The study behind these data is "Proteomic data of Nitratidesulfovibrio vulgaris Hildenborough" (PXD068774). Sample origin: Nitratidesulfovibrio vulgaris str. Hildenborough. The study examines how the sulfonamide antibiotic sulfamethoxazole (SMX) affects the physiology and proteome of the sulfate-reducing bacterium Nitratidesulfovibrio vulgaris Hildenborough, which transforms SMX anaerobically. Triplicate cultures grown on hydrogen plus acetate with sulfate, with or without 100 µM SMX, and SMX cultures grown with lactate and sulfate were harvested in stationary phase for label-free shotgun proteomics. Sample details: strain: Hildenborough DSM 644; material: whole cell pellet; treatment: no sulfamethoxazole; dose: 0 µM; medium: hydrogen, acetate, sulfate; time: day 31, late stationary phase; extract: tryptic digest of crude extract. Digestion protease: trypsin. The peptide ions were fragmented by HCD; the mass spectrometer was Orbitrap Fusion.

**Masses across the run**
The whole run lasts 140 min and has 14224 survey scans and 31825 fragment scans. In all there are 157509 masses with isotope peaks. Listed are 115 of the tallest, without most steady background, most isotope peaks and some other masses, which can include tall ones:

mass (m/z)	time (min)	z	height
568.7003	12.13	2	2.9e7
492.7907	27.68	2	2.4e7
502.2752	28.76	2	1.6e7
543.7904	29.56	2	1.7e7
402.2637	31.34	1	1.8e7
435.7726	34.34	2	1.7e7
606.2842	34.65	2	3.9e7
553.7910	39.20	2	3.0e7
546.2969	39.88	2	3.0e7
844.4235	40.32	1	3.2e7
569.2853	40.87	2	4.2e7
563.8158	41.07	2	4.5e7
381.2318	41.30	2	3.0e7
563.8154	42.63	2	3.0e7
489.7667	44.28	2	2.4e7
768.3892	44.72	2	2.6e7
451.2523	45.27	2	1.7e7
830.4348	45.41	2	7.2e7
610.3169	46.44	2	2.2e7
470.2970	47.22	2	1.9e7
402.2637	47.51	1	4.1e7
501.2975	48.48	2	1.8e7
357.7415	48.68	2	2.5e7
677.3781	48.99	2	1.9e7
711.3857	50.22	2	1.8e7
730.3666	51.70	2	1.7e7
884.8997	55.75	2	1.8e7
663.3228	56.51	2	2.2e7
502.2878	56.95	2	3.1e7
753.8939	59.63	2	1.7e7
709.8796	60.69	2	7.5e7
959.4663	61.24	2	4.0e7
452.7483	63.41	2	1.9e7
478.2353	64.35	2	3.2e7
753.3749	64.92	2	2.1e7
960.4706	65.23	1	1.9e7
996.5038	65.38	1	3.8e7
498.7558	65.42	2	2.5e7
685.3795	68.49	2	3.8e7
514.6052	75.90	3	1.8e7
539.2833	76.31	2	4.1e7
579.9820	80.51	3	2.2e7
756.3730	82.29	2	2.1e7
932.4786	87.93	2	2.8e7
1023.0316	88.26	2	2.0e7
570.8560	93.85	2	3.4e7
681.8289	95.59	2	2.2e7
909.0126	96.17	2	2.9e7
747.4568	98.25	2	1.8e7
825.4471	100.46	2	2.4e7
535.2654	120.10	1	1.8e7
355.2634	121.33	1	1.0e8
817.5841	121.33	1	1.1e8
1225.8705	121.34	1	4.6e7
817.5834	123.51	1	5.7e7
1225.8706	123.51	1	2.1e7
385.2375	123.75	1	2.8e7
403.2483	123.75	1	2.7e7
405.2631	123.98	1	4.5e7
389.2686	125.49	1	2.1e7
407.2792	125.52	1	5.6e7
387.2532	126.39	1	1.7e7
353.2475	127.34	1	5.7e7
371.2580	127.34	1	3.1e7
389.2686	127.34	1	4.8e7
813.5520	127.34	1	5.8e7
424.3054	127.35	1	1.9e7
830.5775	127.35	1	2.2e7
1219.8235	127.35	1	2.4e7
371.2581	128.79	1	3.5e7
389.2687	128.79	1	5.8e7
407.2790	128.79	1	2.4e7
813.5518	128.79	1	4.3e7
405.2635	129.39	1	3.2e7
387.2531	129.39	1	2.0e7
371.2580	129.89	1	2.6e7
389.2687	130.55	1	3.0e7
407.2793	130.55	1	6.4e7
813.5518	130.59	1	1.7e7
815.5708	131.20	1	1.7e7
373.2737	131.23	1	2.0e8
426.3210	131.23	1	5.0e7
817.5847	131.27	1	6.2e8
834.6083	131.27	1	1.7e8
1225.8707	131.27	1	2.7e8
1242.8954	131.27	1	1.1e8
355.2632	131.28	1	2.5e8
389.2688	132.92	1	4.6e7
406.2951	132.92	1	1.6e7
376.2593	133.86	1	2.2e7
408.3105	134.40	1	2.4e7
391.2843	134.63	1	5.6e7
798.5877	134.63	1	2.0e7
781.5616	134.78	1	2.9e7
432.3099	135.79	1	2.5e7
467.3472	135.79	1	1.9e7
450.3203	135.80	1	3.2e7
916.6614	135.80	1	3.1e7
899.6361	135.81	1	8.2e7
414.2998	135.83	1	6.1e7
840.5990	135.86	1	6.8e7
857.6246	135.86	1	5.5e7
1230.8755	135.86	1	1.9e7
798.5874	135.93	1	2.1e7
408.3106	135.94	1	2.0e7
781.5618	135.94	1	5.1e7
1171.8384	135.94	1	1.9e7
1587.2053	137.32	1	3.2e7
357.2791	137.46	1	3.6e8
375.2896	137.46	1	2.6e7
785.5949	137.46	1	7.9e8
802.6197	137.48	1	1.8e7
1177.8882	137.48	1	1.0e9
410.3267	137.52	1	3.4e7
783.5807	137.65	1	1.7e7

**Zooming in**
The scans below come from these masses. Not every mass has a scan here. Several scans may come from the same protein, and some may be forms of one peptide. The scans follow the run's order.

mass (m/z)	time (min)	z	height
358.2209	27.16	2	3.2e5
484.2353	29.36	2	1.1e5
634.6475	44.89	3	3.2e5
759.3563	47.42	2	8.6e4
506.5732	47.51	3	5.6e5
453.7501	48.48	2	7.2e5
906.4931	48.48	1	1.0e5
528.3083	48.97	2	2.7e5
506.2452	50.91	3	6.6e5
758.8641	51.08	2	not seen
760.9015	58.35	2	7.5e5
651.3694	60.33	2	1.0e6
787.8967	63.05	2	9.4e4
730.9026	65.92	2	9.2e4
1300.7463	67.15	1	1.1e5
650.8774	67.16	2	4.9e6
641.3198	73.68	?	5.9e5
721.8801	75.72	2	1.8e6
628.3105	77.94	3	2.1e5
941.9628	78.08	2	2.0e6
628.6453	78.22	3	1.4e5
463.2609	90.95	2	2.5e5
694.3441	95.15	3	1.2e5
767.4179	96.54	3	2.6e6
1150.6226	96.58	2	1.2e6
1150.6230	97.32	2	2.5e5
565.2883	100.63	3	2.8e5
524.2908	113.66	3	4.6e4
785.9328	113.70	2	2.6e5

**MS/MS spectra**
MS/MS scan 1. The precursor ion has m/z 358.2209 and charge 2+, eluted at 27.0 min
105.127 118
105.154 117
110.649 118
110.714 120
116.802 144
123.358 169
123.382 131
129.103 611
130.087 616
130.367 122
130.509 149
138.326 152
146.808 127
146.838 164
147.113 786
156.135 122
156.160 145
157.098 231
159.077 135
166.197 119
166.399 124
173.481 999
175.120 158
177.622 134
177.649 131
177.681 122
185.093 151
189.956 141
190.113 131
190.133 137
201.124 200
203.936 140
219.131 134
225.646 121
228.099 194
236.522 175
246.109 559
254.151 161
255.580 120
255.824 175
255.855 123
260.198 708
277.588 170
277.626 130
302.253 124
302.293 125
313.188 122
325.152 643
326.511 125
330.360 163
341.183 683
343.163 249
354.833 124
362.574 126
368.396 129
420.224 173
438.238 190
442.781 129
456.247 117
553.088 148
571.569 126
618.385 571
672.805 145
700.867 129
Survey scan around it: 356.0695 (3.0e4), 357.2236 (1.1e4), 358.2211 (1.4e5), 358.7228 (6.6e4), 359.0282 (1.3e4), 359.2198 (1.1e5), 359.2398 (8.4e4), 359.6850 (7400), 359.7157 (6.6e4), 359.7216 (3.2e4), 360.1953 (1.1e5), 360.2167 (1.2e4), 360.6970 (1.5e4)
Putative peptide: PSASLIK
How sure: favoured, 80%
Fragment ions:
y1-H2O: 129.103
y1-NH3: 130.087
y1: 147.113
a2: 157.098
b2: 185.093
int. SAS-H2O: 228.099
int. SAS: 246.109
y2: 260.198
b4-H2O: 325.152
b4: 343.163
b5-H2O: 438.238
b5: 456.247
y6: 618.385

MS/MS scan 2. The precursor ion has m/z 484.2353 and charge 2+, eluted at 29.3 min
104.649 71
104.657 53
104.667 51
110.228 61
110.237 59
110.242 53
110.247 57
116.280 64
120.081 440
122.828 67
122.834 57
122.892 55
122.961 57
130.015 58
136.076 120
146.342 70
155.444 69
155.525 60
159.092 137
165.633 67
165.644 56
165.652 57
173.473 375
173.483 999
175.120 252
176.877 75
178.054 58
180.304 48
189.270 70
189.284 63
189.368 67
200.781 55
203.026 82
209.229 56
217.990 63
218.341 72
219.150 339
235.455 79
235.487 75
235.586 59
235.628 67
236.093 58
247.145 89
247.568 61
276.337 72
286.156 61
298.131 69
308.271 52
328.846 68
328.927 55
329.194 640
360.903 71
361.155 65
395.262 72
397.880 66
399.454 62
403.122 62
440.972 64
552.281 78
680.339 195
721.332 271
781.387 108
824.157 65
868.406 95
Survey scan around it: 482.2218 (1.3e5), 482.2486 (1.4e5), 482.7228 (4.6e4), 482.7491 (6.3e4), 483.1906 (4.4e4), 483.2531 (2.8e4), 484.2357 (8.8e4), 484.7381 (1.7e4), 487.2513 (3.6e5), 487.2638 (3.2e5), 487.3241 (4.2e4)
Putative peptide: WTQVYDR
How sure: favoured, 75%
Fragment ions:
imm. Y: 136.076
imm. W: 159.092
y1: 175.120
y4: 552.281
y5: 680.339
y6: 781.387

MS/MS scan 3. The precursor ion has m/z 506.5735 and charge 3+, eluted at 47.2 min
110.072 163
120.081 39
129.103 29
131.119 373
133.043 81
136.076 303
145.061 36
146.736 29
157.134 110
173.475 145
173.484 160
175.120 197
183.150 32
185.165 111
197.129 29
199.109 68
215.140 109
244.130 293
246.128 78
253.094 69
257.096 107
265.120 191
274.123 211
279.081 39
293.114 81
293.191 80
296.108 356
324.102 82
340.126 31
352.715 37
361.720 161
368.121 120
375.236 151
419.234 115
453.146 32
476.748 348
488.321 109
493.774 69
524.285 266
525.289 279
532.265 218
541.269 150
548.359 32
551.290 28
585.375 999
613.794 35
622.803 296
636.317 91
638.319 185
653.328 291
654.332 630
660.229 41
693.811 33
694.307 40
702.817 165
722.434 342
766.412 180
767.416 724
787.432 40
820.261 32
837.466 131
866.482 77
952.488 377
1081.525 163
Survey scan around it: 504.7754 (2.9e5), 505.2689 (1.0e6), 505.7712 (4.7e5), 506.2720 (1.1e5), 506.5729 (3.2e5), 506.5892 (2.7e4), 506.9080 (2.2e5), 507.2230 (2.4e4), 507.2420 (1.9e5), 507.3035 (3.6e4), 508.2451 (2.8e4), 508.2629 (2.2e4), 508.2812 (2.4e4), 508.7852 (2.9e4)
Putative peptide: LC[Carbamidomethyl]YEN[Deamidated]DHPITVR
How sure: secure, 99%
Fragment ions:
imm. H: 110.072
imm. C(cam): 133.043
imm. Y: 136.076
y1: 175.120
int. IT-H2O: 197.129
int. IT: 215.140
a2: 246.128
int. DH: 253.094
int. YE-CO: 265.120
b2: 274.123
int. YE: 293.114
y5++: 293.191
int. C[Carbamidomethyl]Y-CO: 296.108
int. C[Carbamidomethyl]Y: 324.102
y6-H2O++: 352.715
y6++: 361.720
int. N[Deamidated]DH: 368.121
y3: 375.236
y7++: 419.234
int. C[Carbamidomethyl]YE: 453.146
y8++: 476.748
y4: 488.321
y9-H2O++: 532.265
y9++: 541.269
y5: 585.375
y10-H2O++: 613.794
y10++: 622.803
y11-H2O++: 693.811
y11-NH3++: 694.307
y11++: 702.817
y6: 722.434
y7: 837.466
y8: 952.488
y9: 1081.525

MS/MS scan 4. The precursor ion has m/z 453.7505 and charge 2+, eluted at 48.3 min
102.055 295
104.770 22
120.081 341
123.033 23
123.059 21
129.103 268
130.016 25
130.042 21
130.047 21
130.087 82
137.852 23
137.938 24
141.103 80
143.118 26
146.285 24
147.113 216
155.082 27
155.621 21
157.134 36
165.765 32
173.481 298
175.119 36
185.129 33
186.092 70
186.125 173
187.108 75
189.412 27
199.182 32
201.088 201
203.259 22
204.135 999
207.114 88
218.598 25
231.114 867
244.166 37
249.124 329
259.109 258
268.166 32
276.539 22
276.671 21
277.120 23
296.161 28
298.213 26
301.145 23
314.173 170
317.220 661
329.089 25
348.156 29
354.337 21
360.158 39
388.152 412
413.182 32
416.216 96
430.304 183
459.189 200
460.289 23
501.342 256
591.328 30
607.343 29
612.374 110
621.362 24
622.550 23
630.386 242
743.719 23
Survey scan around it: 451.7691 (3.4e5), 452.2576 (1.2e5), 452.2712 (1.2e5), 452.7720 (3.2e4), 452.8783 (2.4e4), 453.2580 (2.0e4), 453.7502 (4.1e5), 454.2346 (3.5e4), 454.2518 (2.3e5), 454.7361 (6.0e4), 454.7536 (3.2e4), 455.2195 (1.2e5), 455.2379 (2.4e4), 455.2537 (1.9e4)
Putative peptide: EFEAIIGK
How sure: secure, 99%
Fragment ions:
a1: 102.055
imm. F: 120.081
y1-H2O: 129.103
y1-NH3: 130.087
y1: 147.113
int. AI-CO: 157.134
int. AI: 185.129
y2-H2O: 186.125
y2-NH3: 187.108
int. EA: 201.088
y2: 204.135
a2: 249.124
b2-H2O: 259.109
b2: 277.120
int. EAI-H2O: 296.161
int. AII: 298.213
int. EAI: 314.173
y3: 317.220
int. FEA: 348.156
b3-H2O: 388.152
y4: 430.304
b4-H2O: 459.189
y5: 501.342
y6-H2O: 612.374
y6: 630.386

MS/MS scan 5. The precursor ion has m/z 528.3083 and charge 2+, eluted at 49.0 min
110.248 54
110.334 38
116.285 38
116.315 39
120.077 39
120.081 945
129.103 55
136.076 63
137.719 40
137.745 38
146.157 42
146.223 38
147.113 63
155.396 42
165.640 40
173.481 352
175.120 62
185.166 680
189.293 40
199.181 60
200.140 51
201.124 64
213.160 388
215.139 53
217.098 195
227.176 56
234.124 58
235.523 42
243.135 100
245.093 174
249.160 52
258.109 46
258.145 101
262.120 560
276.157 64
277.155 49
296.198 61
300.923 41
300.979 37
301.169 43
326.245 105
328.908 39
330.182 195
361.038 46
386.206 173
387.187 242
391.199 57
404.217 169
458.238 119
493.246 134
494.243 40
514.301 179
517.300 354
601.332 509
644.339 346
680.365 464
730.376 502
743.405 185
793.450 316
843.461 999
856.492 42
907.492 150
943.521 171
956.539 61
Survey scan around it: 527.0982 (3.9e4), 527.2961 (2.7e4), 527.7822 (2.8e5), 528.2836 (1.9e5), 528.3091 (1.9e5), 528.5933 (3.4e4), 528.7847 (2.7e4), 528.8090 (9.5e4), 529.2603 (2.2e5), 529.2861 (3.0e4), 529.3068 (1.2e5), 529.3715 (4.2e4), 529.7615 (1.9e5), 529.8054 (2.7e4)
Putative peptide: VLLESPIER
How sure: secure, 99%
Fragment ions:
y1: 175.120
a2: 185.166
b2: 213.160
y5++: 301.169
b3: 326.245
y4: 514.301
y5: 601.332
y6: 730.376
y7: 843.461
y8: 956.539
Apparently also in the isolation window: FNIYIQEK (2+), giving y1 147.113, b2 262.120, y2 276.157, y3 404.217, y4 517.300, y5 680.365, y6 793.450, y7 907.492

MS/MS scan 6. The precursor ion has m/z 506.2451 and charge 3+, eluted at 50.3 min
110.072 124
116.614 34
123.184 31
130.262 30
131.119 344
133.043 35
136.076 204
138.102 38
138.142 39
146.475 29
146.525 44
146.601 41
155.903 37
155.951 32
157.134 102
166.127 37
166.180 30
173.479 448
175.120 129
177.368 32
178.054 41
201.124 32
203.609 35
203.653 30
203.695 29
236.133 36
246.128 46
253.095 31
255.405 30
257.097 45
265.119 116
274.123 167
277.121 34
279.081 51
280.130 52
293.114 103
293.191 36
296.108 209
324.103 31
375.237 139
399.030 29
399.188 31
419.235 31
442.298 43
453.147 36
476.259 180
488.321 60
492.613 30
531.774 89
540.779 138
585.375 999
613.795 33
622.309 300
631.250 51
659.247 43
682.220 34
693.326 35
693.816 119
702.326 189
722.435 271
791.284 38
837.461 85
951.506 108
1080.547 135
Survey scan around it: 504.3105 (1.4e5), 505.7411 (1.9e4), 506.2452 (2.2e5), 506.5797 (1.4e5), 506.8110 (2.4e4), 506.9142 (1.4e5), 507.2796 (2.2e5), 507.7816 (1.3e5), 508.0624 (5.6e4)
Compared with scan 3, this peptide measures about 0.99 Da lighter. Shared peaks include scan 3's y1, y3, y4, y5, y5++, y6, y7 and y7++. Shifted by that mass, divided by the ion's charge: that scan's y8 to 951.506, y8++ to 476.259, y9 to 1080.547, y9++ to 540.779, y10++ to 622.309.
Putative peptide: LC[Carbamidomethyl]YENDHPITVR
How sure: secure, 99%
Fragment ions:
imm. H: 110.072
imm. C(cam): 133.043
imm. Y: 136.076
y1: 175.120
int. TV: 201.124
a2: 246.128
int. DH: 253.095
int. YE-CO: 265.119
b2: 274.123
int. YE: 293.114
y5++: 293.191
int. C[Carbamidomethyl]Y-CO: 296.108
int. C[Carbamidomethyl]Y: 324.103
y3: 375.237
y7++: 419.235
int. C[Carbamidomethyl]YE: 453.147
y8++: 476.259
y4: 488.321
y9-H2O++: 531.774
y9++: 540.779
y5: 585.375
y10-NH3++: 613.795
y10++: 622.309
y11-H2O++: 693.326
y11-NH3++: 693.816
y11++: 702.326
y6: 722.435
y7: 837.461
y8: 951.506
y9: 1080.547

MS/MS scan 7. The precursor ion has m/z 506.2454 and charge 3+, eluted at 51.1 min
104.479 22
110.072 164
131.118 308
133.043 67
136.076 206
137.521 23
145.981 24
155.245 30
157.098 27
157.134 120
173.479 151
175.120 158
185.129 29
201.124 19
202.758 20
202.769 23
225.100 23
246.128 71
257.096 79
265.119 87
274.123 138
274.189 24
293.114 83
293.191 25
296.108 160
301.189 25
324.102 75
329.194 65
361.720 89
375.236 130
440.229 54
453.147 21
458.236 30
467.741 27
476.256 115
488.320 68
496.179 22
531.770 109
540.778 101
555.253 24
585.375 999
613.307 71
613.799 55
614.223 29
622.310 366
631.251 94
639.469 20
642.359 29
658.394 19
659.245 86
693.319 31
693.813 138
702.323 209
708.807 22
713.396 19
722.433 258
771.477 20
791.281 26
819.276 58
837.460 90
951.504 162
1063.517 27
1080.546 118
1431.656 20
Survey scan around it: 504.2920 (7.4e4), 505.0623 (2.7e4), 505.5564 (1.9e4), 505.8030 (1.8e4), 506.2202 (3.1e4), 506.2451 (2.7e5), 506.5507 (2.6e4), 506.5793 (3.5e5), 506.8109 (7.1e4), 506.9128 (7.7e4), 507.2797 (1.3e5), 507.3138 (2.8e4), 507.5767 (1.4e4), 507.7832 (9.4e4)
Same precursor as scan 6. Shared peaks include scan 6's y6, y7, y8, y8++, y9, y9++, y10++ and y11++.
Putative peptide: LC[Carbamidomethyl]YENDHPITVR
How sure: secure, 99%
Fragment ions:
imm. H: 110.072
imm. C(cam): 133.043
imm. Y: 136.076
y1: 175.120
int. TV: 201.124
a2: 246.128
int. YE-CO: 265.119
b2: 274.123
y2: 274.189
int. YE: 293.114
y5++: 293.191
int. C[Carbamidomethyl]Y-CO: 296.108
int. C[Carbamidomethyl]Y: 324.102
y6++: 361.720
y3: 375.236
int. C[Carbamidomethyl]YE: 453.147
y8-NH3++: 467.741
y8++: 476.256
y4: 488.320
int. ENDH: 496.179
y9-H2O++: 531.770
y9++: 540.778
y5: 585.375
y10-H2O++: 613.307
y10-NH3++: 613.799
y10++: 622.310
y11-H2O++: 693.319
y11-NH3++: 693.813
y11++: 702.323
y6: 722.433
y7: 837.460
y8: 951.504
y9-NH3: 1063.517
y9: 1080.546

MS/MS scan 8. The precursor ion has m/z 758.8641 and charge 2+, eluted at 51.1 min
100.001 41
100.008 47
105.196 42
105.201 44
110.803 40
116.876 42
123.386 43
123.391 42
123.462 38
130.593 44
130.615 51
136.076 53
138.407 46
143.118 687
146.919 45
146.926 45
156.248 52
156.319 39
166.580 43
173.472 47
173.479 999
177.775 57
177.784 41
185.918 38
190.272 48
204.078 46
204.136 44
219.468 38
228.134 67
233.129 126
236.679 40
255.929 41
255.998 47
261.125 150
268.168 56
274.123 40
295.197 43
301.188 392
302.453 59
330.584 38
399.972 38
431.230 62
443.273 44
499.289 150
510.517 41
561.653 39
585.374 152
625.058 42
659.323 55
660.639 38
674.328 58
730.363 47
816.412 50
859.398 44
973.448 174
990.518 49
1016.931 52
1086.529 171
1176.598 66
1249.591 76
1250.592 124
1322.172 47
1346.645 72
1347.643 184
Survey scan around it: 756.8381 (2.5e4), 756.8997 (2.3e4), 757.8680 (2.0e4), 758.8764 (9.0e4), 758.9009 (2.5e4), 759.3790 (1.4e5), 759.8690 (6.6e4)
Putative peptide: LC[Carbamidomethyl]YENDHPITVR
How sure: uncertain, 60%
Fragment ions:
imm. Y: 136.076
b2: 274.123
y5: 585.374

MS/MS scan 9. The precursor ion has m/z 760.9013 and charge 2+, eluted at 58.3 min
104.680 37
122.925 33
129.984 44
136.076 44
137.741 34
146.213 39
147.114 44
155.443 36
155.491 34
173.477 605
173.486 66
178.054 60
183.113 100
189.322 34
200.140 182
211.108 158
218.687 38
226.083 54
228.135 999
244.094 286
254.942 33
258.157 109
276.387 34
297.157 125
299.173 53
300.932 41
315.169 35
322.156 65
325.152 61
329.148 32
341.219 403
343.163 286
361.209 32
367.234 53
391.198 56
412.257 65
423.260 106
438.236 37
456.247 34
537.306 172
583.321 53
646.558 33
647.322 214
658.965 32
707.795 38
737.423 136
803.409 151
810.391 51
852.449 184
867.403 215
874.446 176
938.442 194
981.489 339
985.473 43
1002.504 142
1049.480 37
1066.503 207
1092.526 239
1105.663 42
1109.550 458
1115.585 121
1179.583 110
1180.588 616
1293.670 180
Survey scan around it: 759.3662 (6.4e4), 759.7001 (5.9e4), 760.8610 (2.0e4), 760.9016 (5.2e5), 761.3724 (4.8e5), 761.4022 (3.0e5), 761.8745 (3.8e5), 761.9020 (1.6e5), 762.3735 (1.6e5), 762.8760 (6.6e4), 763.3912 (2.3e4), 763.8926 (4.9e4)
Putative peptide: INLAQEDSINYIK
How sure: secure, 99%
Fragment ions:
imm. Y: 136.076
y1: 147.114
a2: 200.140
b2-NH3: 211.108
b2: 228.135
int. SIN-H2O: 297.157
int. NLA: 299.173
int. SIN: 315.169
int. AQE: 329.148
b3: 341.219
int. INY: 391.198
b4: 412.257
y3: 423.260
y4: 537.306
y6: 737.423
y7: 852.449
y8: 981.489
y9-NH3: 1092.526
y9: 1109.550
y10: 1180.588
y11: 1293.670
Apparently also in the isolation window: ENVIQAGYPLDM[Oxidation]R (2+), giving b2 244.094, y2 322.156, b3 343.163, b4 456.247, y5 647.322, y7 867.403, y8 938.442, y9 1066.503, y10 1179.583

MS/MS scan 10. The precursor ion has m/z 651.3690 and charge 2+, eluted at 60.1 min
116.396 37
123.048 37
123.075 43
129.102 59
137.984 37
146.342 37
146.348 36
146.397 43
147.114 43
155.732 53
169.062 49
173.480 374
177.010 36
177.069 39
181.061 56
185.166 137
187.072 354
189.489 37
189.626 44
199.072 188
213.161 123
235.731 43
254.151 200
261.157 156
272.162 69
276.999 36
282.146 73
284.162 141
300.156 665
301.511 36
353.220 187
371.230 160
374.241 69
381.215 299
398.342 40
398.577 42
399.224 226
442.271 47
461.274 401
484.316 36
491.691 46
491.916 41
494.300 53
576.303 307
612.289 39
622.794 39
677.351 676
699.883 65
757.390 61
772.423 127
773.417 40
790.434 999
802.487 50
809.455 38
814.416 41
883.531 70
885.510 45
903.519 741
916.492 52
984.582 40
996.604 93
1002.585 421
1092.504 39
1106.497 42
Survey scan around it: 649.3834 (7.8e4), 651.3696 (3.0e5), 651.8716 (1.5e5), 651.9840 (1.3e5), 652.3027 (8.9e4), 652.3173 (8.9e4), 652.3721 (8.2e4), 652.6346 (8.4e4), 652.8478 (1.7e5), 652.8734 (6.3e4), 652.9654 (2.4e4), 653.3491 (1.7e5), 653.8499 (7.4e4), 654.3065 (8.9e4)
Putative peptide: EGIVILTN[Deamidated]SLNK
How sure: secure, 99%
Fragment ions:
y1-H2O: 129.102
y1: 147.114
b2-H2O: 169.062
int. IV-CO: 185.166
b2: 187.072
int. IV: 213.161
y2: 261.157
a3: 272.162
b3-H2O: 282.146
b3: 300.156
a4: 371.230
y3: 374.241
b4-H2O: 381.215
b4: 399.224
y4: 461.274
b5-H2O: 494.300
y5: 576.303
y6: 677.351
y7-H2O: 772.423
y7: 790.434
y8-H2O: 885.510
y8: 903.519
y9-H2O: 984.582
y9: 1002.585

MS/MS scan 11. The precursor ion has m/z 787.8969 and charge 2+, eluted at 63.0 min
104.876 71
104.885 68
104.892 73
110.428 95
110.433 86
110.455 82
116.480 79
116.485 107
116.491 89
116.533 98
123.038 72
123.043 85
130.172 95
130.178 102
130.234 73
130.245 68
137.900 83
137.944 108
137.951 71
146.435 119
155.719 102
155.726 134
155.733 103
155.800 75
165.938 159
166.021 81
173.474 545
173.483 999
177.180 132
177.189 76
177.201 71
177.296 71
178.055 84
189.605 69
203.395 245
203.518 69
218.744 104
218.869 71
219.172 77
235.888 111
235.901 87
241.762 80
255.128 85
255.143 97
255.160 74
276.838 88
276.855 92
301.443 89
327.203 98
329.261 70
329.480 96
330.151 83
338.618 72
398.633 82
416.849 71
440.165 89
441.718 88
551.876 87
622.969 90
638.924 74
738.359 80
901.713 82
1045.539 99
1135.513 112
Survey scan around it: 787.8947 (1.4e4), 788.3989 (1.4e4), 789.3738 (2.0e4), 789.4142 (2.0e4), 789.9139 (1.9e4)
Putative peptide: VNLIEEEGDKLC[Carbamidomethyl]R
How sure: uncertain, 40%
Fragment ions:
b3: 327.203
y12++: 738.359
y9: 1135.513

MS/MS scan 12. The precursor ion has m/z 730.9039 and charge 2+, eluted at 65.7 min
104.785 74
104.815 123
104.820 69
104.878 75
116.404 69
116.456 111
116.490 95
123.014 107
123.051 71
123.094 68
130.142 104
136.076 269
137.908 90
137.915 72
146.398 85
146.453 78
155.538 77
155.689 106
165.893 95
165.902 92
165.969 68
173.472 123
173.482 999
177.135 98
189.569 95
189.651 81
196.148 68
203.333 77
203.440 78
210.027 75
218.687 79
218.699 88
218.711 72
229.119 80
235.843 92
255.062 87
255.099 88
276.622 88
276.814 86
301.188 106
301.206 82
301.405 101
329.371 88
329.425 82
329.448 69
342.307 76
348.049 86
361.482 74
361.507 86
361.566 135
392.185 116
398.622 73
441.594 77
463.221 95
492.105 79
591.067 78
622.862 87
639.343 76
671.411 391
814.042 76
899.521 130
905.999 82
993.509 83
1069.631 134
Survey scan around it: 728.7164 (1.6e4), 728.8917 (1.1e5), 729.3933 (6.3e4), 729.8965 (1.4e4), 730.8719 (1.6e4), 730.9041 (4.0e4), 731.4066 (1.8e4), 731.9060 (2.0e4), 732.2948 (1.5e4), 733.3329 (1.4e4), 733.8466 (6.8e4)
Putative peptide: DLYAVVEPGVVTAK
How sure: favoured, 75%
Fragment ions:
imm. Y: 136.076
b2: 229.119
y3-H2O: 301.188
b3: 392.185
b4: 463.221
y7: 671.411
y9: 899.521
y11: 1069.631

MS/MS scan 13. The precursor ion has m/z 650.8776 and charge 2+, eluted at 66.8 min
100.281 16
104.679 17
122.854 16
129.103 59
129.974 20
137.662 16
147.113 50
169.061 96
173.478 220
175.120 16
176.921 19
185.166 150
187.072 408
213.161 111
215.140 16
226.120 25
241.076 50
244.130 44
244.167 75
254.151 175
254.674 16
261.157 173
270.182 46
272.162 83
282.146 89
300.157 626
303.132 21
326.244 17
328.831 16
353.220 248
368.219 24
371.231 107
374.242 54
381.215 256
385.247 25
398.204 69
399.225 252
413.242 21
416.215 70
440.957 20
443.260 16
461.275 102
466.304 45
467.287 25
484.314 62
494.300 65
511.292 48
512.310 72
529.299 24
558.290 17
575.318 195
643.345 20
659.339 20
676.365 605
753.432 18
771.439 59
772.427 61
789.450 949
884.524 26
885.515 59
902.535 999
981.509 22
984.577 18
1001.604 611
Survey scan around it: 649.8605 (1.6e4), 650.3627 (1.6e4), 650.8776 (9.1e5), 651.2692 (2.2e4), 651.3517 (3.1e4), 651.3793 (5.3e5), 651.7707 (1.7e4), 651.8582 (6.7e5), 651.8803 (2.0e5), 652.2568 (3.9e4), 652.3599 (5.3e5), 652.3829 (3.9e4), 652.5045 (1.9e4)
Compared with scan 10, the neutral mass is about 0.98 Da lighter. Shared peaks include that scan's b2, b3, b4, y1, y2, y3 and y4. Shifted by that mass: scan 10's y5 to 575.318, y6 to 676.365, y7 to 789.450, y8 to 902.535, y9 to 1001.604.
Putative peptide: EGIVILTNSLNK
How sure: secure, 99%
Fragment ions:
y1-H2O: 129.103
y1: 147.113
b2-H2O: 169.061
int. IV-CO: 185.166
b2: 187.072
int. IV: 213.161
int. LT: 215.140
y2-NH3: 244.130
y2: 261.157
int. GIV: 270.182
a3: 272.162
b3-H2O: 282.146
b3: 300.157
int. TNS: 303.132
int. IVI: 326.244
a4: 371.231
y3: 374.242
b4-H2O: 381.215
b4: 399.225
int. LTNS: 416.215
y4-H2O: 443.260
y4: 461.275
a5: 484.314
b5-H2O: 494.300
b5: 512.310
y5-NH3: 558.290
y5: 575.318
y6-NH3: 659.339
y6: 676.365
y7-H2O: 771.439
y7-NH3: 772.427
y7: 789.450
y8-H2O: 884.524
y8-NH3: 885.515
y8: 902.535
y9-NH3: 984.577
y9: 1001.604

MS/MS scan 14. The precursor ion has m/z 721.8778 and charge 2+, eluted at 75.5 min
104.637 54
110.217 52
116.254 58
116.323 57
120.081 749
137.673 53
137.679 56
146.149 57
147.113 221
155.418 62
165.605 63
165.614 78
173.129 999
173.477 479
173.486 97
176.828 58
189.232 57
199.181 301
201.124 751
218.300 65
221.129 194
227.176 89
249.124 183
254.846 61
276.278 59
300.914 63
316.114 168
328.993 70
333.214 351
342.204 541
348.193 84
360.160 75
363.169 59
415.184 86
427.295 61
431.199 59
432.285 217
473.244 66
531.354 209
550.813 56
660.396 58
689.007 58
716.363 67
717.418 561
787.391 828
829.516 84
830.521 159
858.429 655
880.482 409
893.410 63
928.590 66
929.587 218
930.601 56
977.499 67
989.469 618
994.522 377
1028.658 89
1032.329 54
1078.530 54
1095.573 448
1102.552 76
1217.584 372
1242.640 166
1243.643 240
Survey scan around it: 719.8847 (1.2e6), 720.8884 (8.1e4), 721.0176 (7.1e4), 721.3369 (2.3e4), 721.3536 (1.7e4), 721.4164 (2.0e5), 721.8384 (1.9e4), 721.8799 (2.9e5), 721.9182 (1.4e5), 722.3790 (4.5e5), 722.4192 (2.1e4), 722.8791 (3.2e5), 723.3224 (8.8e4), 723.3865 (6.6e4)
Putative peptide: SLFTNYGEVVSVK
How sure: secure, 99%
Fragment ions:
imm. F: 120.081
y1: 147.113
a2: 173.129
b2: 201.124
int. FT-CO: 221.129
int. FT: 249.124
y3: 333.214
b3: 348.193
int. FTN: 363.169
y4: 432.285
y5: 531.354
y6: 660.396
y7: 717.418
y8: 880.482
y9-NH3: 977.499
y9: 994.522
y10: 1095.573
y11: 1242.640
y11 isotope: 1243.643
Apparently also in the isolation window: IIDIMAPIGC[Carbamidomethyl]GQR (2+), giving b2 227.176, b3 342.204, y7 787.391, y8 858.429, y9 989.469, y10 1102.552, y11 1217.584

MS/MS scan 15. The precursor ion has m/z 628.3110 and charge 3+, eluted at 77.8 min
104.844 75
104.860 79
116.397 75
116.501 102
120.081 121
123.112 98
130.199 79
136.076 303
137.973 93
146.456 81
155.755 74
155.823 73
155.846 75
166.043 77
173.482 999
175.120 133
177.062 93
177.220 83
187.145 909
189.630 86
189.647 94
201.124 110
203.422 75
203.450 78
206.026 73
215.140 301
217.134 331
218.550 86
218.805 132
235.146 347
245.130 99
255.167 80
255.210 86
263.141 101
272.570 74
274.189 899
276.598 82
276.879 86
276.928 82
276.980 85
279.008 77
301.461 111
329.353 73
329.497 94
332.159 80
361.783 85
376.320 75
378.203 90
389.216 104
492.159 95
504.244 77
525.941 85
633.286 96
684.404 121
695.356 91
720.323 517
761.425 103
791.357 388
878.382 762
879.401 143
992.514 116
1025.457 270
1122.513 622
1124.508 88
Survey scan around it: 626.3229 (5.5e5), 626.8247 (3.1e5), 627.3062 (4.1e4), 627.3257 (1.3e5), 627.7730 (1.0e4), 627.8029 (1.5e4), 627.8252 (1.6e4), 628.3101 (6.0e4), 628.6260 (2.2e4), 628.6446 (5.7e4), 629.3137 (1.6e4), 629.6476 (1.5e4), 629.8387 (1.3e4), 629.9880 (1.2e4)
Putative peptide: TLYVGNLPFSASEDDVR
How sure: secure, 99%
Fragment ions:
imm. F: 120.081
imm. Y: 136.076
y1: 175.120
a2: 187.145
b2: 215.140
int. PF-CO: 217.134
int. YV-CO: 235.146
int. PF: 245.130
int. YV: 263.141
y2: 274.189
b3: 378.203
y3: 389.216
y4: 504.244
y5: 633.286
y6: 720.323
b7: 761.425
y7: 791.357
y8: 878.382
y9: 1025.457
y10: 1122.513

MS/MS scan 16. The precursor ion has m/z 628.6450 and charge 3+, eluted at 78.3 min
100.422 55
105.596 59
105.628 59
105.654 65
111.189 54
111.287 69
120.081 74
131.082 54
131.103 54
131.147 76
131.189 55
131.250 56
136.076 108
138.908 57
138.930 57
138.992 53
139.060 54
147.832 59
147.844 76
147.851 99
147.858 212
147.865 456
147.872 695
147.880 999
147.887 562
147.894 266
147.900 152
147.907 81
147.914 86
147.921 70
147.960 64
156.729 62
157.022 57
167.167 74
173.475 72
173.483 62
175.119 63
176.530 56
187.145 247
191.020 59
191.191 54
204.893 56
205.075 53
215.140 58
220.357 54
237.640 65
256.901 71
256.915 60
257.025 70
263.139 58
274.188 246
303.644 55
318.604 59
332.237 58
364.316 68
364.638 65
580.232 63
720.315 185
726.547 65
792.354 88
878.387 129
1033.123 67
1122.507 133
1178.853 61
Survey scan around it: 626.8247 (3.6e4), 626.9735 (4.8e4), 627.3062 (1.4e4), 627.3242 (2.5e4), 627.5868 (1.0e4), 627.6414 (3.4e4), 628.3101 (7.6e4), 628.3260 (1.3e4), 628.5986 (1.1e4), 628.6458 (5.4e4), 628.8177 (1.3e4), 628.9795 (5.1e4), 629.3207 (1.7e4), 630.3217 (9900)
Putative peptide: TLYVGNLPFSASEDDVR as its M+1 isotope
How sure: probable, 85%
Fragment ions:
imm. F: 120.081
imm. Y: 136.076
y1: 175.119
a2: 187.145
b2: 215.140
y2: 274.188
y6: 720.315
y8: 878.387
y10: 1122.507

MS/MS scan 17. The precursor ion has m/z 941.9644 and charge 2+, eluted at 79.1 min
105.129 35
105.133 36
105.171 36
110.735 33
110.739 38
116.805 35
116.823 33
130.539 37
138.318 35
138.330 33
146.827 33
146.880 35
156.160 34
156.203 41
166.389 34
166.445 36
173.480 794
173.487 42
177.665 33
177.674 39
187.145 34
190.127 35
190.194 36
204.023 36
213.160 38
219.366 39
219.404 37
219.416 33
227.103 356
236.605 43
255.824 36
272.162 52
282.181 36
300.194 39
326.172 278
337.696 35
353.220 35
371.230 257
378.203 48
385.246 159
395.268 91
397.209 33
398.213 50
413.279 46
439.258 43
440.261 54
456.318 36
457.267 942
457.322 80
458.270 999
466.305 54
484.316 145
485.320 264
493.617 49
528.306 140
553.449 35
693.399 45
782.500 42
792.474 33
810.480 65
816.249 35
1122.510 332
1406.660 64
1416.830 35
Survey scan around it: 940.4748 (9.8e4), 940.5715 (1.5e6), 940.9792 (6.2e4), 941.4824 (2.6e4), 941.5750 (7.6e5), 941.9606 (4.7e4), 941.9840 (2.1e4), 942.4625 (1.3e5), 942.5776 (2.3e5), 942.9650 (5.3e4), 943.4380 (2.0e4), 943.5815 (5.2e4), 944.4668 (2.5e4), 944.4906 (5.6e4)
Putative peptide: TLYVGNLPFSASEDDVR
How sure: uncertain, 60%
Fragment ions:
a2: 187.145
b3: 378.203
y10: 1122.510
y13: 1406.660

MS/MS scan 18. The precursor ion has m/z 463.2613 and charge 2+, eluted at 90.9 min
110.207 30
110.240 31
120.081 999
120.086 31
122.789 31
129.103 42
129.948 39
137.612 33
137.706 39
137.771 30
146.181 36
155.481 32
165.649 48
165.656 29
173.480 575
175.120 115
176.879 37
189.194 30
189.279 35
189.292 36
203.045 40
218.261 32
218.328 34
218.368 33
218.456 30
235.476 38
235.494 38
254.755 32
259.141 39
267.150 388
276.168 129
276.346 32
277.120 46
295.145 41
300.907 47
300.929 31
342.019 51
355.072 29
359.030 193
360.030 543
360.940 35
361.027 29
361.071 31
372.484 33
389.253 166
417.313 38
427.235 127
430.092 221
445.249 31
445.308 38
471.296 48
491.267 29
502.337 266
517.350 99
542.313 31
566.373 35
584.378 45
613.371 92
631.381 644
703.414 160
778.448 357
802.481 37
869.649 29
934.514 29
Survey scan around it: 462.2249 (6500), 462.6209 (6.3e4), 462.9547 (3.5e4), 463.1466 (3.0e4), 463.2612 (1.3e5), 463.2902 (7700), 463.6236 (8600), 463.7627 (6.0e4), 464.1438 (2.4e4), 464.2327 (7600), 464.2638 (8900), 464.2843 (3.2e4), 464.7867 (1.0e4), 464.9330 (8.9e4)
Putative peptide: FFELLTR
How sure: secure, 99%
Fragment ions:
imm. F: 120.081
y1: 175.120
y2-NH3: 259.141
a2: 267.150
y2: 276.168
int. FE: 277.120
b2: 295.145
y3: 389.253
y4: 502.337
y5-H2O: 613.371
y5: 631.381
y6: 778.448
Apparently also in the isolation window: KATVALVADTLRK (3+), giving b5 471.296, y4 517.350, b6 584.378, y6 703.414, y7 802.481

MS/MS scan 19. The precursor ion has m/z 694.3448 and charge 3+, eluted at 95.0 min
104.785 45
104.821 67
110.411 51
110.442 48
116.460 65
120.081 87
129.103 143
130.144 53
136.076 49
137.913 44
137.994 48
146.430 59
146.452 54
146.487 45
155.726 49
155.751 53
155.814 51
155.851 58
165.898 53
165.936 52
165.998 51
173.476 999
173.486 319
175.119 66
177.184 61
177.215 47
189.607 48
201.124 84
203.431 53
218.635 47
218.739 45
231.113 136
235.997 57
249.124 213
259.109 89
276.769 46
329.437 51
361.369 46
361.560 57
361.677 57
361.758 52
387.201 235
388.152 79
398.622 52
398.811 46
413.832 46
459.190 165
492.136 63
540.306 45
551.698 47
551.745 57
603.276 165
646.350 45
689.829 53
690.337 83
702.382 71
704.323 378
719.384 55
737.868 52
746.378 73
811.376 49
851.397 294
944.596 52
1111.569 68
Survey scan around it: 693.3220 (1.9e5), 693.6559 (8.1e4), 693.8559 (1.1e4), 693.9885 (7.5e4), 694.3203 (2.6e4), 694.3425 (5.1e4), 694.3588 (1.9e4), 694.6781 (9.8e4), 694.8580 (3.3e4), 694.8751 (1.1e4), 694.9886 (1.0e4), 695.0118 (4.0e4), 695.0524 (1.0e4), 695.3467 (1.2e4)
Putative peptide: EFEAIIGKENVFTSEPDR
How sure: probable, 90%
Fragment ions:
imm. F: 120.081
y1: 175.119
a2: 249.124
b2-H2O: 259.109
y3: 387.201
b3-H2O: 388.152
b4-H2O: 459.190
y5: 603.276
y12++: 689.829
y12++ isotope: 690.337
y6: 704.323
y13-NH3++: 737.868
y13++: 746.378
y7: 851.397

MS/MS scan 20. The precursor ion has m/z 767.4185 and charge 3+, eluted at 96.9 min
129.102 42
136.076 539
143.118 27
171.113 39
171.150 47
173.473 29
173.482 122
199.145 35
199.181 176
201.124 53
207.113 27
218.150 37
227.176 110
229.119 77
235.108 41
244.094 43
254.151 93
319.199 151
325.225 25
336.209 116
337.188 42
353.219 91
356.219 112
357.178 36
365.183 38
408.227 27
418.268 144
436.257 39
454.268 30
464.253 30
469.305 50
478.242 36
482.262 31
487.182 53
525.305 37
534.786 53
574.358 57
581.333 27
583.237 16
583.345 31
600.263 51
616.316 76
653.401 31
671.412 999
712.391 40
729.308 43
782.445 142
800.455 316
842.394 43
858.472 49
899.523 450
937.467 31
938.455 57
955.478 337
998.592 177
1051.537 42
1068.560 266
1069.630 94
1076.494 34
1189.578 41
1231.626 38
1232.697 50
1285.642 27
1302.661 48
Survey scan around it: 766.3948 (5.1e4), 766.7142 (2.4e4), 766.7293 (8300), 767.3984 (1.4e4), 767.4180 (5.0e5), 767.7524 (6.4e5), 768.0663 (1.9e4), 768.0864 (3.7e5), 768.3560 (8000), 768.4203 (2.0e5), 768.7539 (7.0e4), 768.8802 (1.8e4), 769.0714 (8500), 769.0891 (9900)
Putative peptide: IIEINEQDLYAVVEPGVVTAK
How sure: secure, 99%
Fragment ions:
y1-H2O: 129.102
imm. Y: 136.076
int. AV-CO: 143.118
int. AV: 171.113
int. VV-CO: 171.150
int. VV: 199.145
a2: 199.181
y2-NH3: 201.124
int. YA-CO: 207.113
y2: 218.150
b2: 227.176
int. DL: 229.119
int. YA: 235.108
int. NE: 244.094
int. PGV: 254.151
y3: 319.199
y7++: 336.209
int. PGVV: 353.219
b3: 356.219
int. EIN: 357.178
y4: 418.268
int. PGVVT: 454.268
b4: 469.305
int. NEQD: 487.182
int. PGVVTA: 525.305
y6: 574.358
b5: 583.345
y7-H2O: 653.401
y7: 671.412
b6: 712.391
y8-H2O: 782.445
y8: 800.455
y9: 899.523
b8-H2O: 937.467
b8-NH3: 938.455
b8: 955.478
y10: 998.592
b9-NH3: 1051.537
b9: 1068.560
y11: 1069.630
b10: 1231.626
y12: 1232.697
b11-NH3: 1285.642
b11: 1302.661

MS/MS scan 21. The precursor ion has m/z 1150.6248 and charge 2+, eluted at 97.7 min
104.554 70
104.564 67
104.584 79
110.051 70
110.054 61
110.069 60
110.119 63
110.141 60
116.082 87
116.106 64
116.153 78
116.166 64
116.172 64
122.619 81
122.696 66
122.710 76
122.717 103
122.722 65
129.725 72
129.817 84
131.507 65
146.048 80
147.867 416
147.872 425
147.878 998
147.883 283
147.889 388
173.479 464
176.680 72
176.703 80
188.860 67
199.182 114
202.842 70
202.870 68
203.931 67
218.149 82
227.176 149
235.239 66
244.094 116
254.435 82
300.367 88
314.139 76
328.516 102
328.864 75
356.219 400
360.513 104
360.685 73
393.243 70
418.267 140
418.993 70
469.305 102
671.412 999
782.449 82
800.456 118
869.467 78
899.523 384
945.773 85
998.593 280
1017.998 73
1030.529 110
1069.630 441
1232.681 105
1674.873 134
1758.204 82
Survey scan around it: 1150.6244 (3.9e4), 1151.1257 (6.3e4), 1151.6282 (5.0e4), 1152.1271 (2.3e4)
Same neutral mass as scan 20, at another charge. Recurring here: scan 20's b4, y2, y4, y7, y8, y9, y10 and y11.
Putative peptide: IIEINEQDLYAVVEPGVVTAK
How sure: secure, 99%
Fragment ions:
a2: 199.182
y2: 218.149
b2: 227.176
b3: 356.219
y4: 418.267
b4: 469.305
y7: 671.412
y8-H2O: 782.449
y8: 800.456
y9: 899.523
y10: 998.593
y11: 1069.630

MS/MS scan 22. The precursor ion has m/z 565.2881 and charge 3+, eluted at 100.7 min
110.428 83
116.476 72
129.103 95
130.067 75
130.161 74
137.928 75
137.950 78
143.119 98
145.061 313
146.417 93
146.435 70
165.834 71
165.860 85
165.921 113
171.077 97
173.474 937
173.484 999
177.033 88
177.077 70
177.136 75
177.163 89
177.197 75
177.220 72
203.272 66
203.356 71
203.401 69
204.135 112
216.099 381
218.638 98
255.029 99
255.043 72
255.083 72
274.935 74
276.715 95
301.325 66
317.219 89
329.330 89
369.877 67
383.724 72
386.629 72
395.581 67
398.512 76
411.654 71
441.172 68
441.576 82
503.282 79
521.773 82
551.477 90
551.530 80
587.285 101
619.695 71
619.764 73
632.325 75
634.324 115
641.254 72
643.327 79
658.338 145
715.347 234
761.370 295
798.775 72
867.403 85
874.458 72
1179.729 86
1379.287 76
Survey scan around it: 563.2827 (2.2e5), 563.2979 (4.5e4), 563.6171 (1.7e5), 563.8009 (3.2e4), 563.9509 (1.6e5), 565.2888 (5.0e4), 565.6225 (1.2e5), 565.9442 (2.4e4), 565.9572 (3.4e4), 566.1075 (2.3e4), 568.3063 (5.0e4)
Putative peptide: AMLDRYQWVVDAAR
How sure: outside chance, 35%
Fragment ions:
b5: 587.285
y10++: 632.325

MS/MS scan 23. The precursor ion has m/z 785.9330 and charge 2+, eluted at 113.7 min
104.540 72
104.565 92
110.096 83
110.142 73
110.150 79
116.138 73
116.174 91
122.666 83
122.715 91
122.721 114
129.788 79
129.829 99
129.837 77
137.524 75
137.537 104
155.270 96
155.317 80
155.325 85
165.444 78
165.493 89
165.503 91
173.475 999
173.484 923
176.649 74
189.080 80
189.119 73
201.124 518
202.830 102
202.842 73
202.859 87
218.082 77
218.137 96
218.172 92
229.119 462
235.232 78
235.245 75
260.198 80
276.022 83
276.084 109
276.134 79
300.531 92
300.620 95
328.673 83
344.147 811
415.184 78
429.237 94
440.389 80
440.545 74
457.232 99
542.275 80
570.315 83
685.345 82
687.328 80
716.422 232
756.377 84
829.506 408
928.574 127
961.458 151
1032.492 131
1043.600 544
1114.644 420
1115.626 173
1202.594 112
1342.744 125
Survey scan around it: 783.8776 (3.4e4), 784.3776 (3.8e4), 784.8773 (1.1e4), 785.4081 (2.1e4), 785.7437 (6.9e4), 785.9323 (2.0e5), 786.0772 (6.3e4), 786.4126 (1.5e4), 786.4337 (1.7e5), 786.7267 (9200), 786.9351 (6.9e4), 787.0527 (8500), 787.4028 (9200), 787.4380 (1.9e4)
Putative peptide: VEDLADVLEEVVLK
How sure: secure, 99%
Fragment ions:
a2: 201.124
b2: 229.119
y2: 260.198
b3: 344.147
int. DLAD: 415.184
a4: 429.237
b4: 457.232
y6: 716.422
y7: 829.506
y8: 928.574
y9: 1043.600
y10: 1114.644
y12: 1342.744
Apparently also in the isolation window: SASDLNVPLAAIGIAYQQGYFR (3+), giving y4 542.275, b7 687.328, y7 961.458, y8 1032.492, y10 1202.594

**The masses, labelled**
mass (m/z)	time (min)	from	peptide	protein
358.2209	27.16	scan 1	PSASLIK (uncertain)	glcD, if the peptide is right
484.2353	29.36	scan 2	WTQVYDR (uncertain)	Phosphate transport regulator (Q729P5), if the peptide is right
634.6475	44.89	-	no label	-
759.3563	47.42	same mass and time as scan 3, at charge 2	LC[Carbamidomethyl]YEN[Deamidated]DHPITVR	glcD
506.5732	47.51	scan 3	LC[Carbamidomethyl]YEN[Deamidated]DHPITVR	glcD
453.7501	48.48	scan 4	EFEAIIGK	glcD
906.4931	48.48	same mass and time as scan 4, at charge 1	EFEAIIGK	glcD
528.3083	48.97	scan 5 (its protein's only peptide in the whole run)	VLLESPIER	Peptidase, M24 family (Q72DC9) (rests on one peptide)
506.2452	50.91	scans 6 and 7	LC[Carbamidomethyl]YENDHPITVR	glcD
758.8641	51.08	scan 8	LC[Carbamidomethyl]YENDHPITVR (uncertain)	glcD, if the peptide is right
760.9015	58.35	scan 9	INLAQEDSINYIK	Phosphate transport regulator (Q729P5)
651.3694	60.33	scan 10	EGIVILTN[Deamidated]SLNK	glcD
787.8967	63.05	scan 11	VNLIEEEGDKLC[Carbamidomethyl]R (only a guess)	Phosphate transport regulator (Q729P5), if the peptide is right
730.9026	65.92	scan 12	DLYAVVEPGVVTAK (uncertain)	glcD, if the peptide is right
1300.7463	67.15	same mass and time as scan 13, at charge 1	EGIVILTNSLNK	glcD
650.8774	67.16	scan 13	EGIVILTNSLNK	glcD
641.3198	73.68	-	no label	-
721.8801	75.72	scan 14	SLFTNYGEVVSVK	RNA-binding protein (Q729Y2)
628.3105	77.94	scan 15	TLYVGNLPFSASEDDVR	RNA-binding protein (Q729Y2)
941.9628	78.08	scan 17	TLYVGNLPFSASEDDVR (uncertain)	RNA-binding protein (Q729Y2), if the peptide is right
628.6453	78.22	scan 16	TLYVGNLPFSASEDDVR as its M+1 isotope	RNA-binding protein (Q729Y2)
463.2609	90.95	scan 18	FFELLTR	Phosphate transport regulator (Q729P5)
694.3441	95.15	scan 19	EFEAIIGKENVFTSEPDR	glcD
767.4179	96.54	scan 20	IIEINEQDLYAVVEPGVVTAK	glcD
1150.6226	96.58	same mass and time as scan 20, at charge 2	IIEINEQDLYAVVEPGVVTAK	glcD
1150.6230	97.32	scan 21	IIEINEQDLYAVVEPGVVTAK	glcD
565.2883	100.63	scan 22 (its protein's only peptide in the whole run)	AMLDRYQWVVDAAR (only a guess)	Phage protein (Q72BC1), if the peptide is right (rests on one peptide)
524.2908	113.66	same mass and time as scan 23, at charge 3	VEDLADVLEEVVLK	Phosphate transport regulator (Q729P5)
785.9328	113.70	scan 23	VEDLADVLEEVVLK	Phosphate transport regulator (Q729P5)

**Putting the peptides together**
- Scans 3, 4, 6, 7, 10, 13, 19, 20 and 21: 5 peptides of Glycolate oxidase, subunit GlcD (glcD, Q726S9). These scans cover residues 9-26, 59-70 and 86-118 of its 461 residues. Scans 1, 8 and 12 may belong here too.
- Scans 9, 18 and 23: 3 peptides of Phosphate transport regulator (DVU_2305, Q729P5). These scans cover residues 12-18, 81-93 and 194-207 of its 209 residues. Scans 2 and 11 may belong here too.
- Scans 14, 15 and 16: 2 peptides of RNA-binding protein (DVU_2215, Q729Y2). These scans cover residues 4-33 of its 89 residues. Scan 17 may belong here too.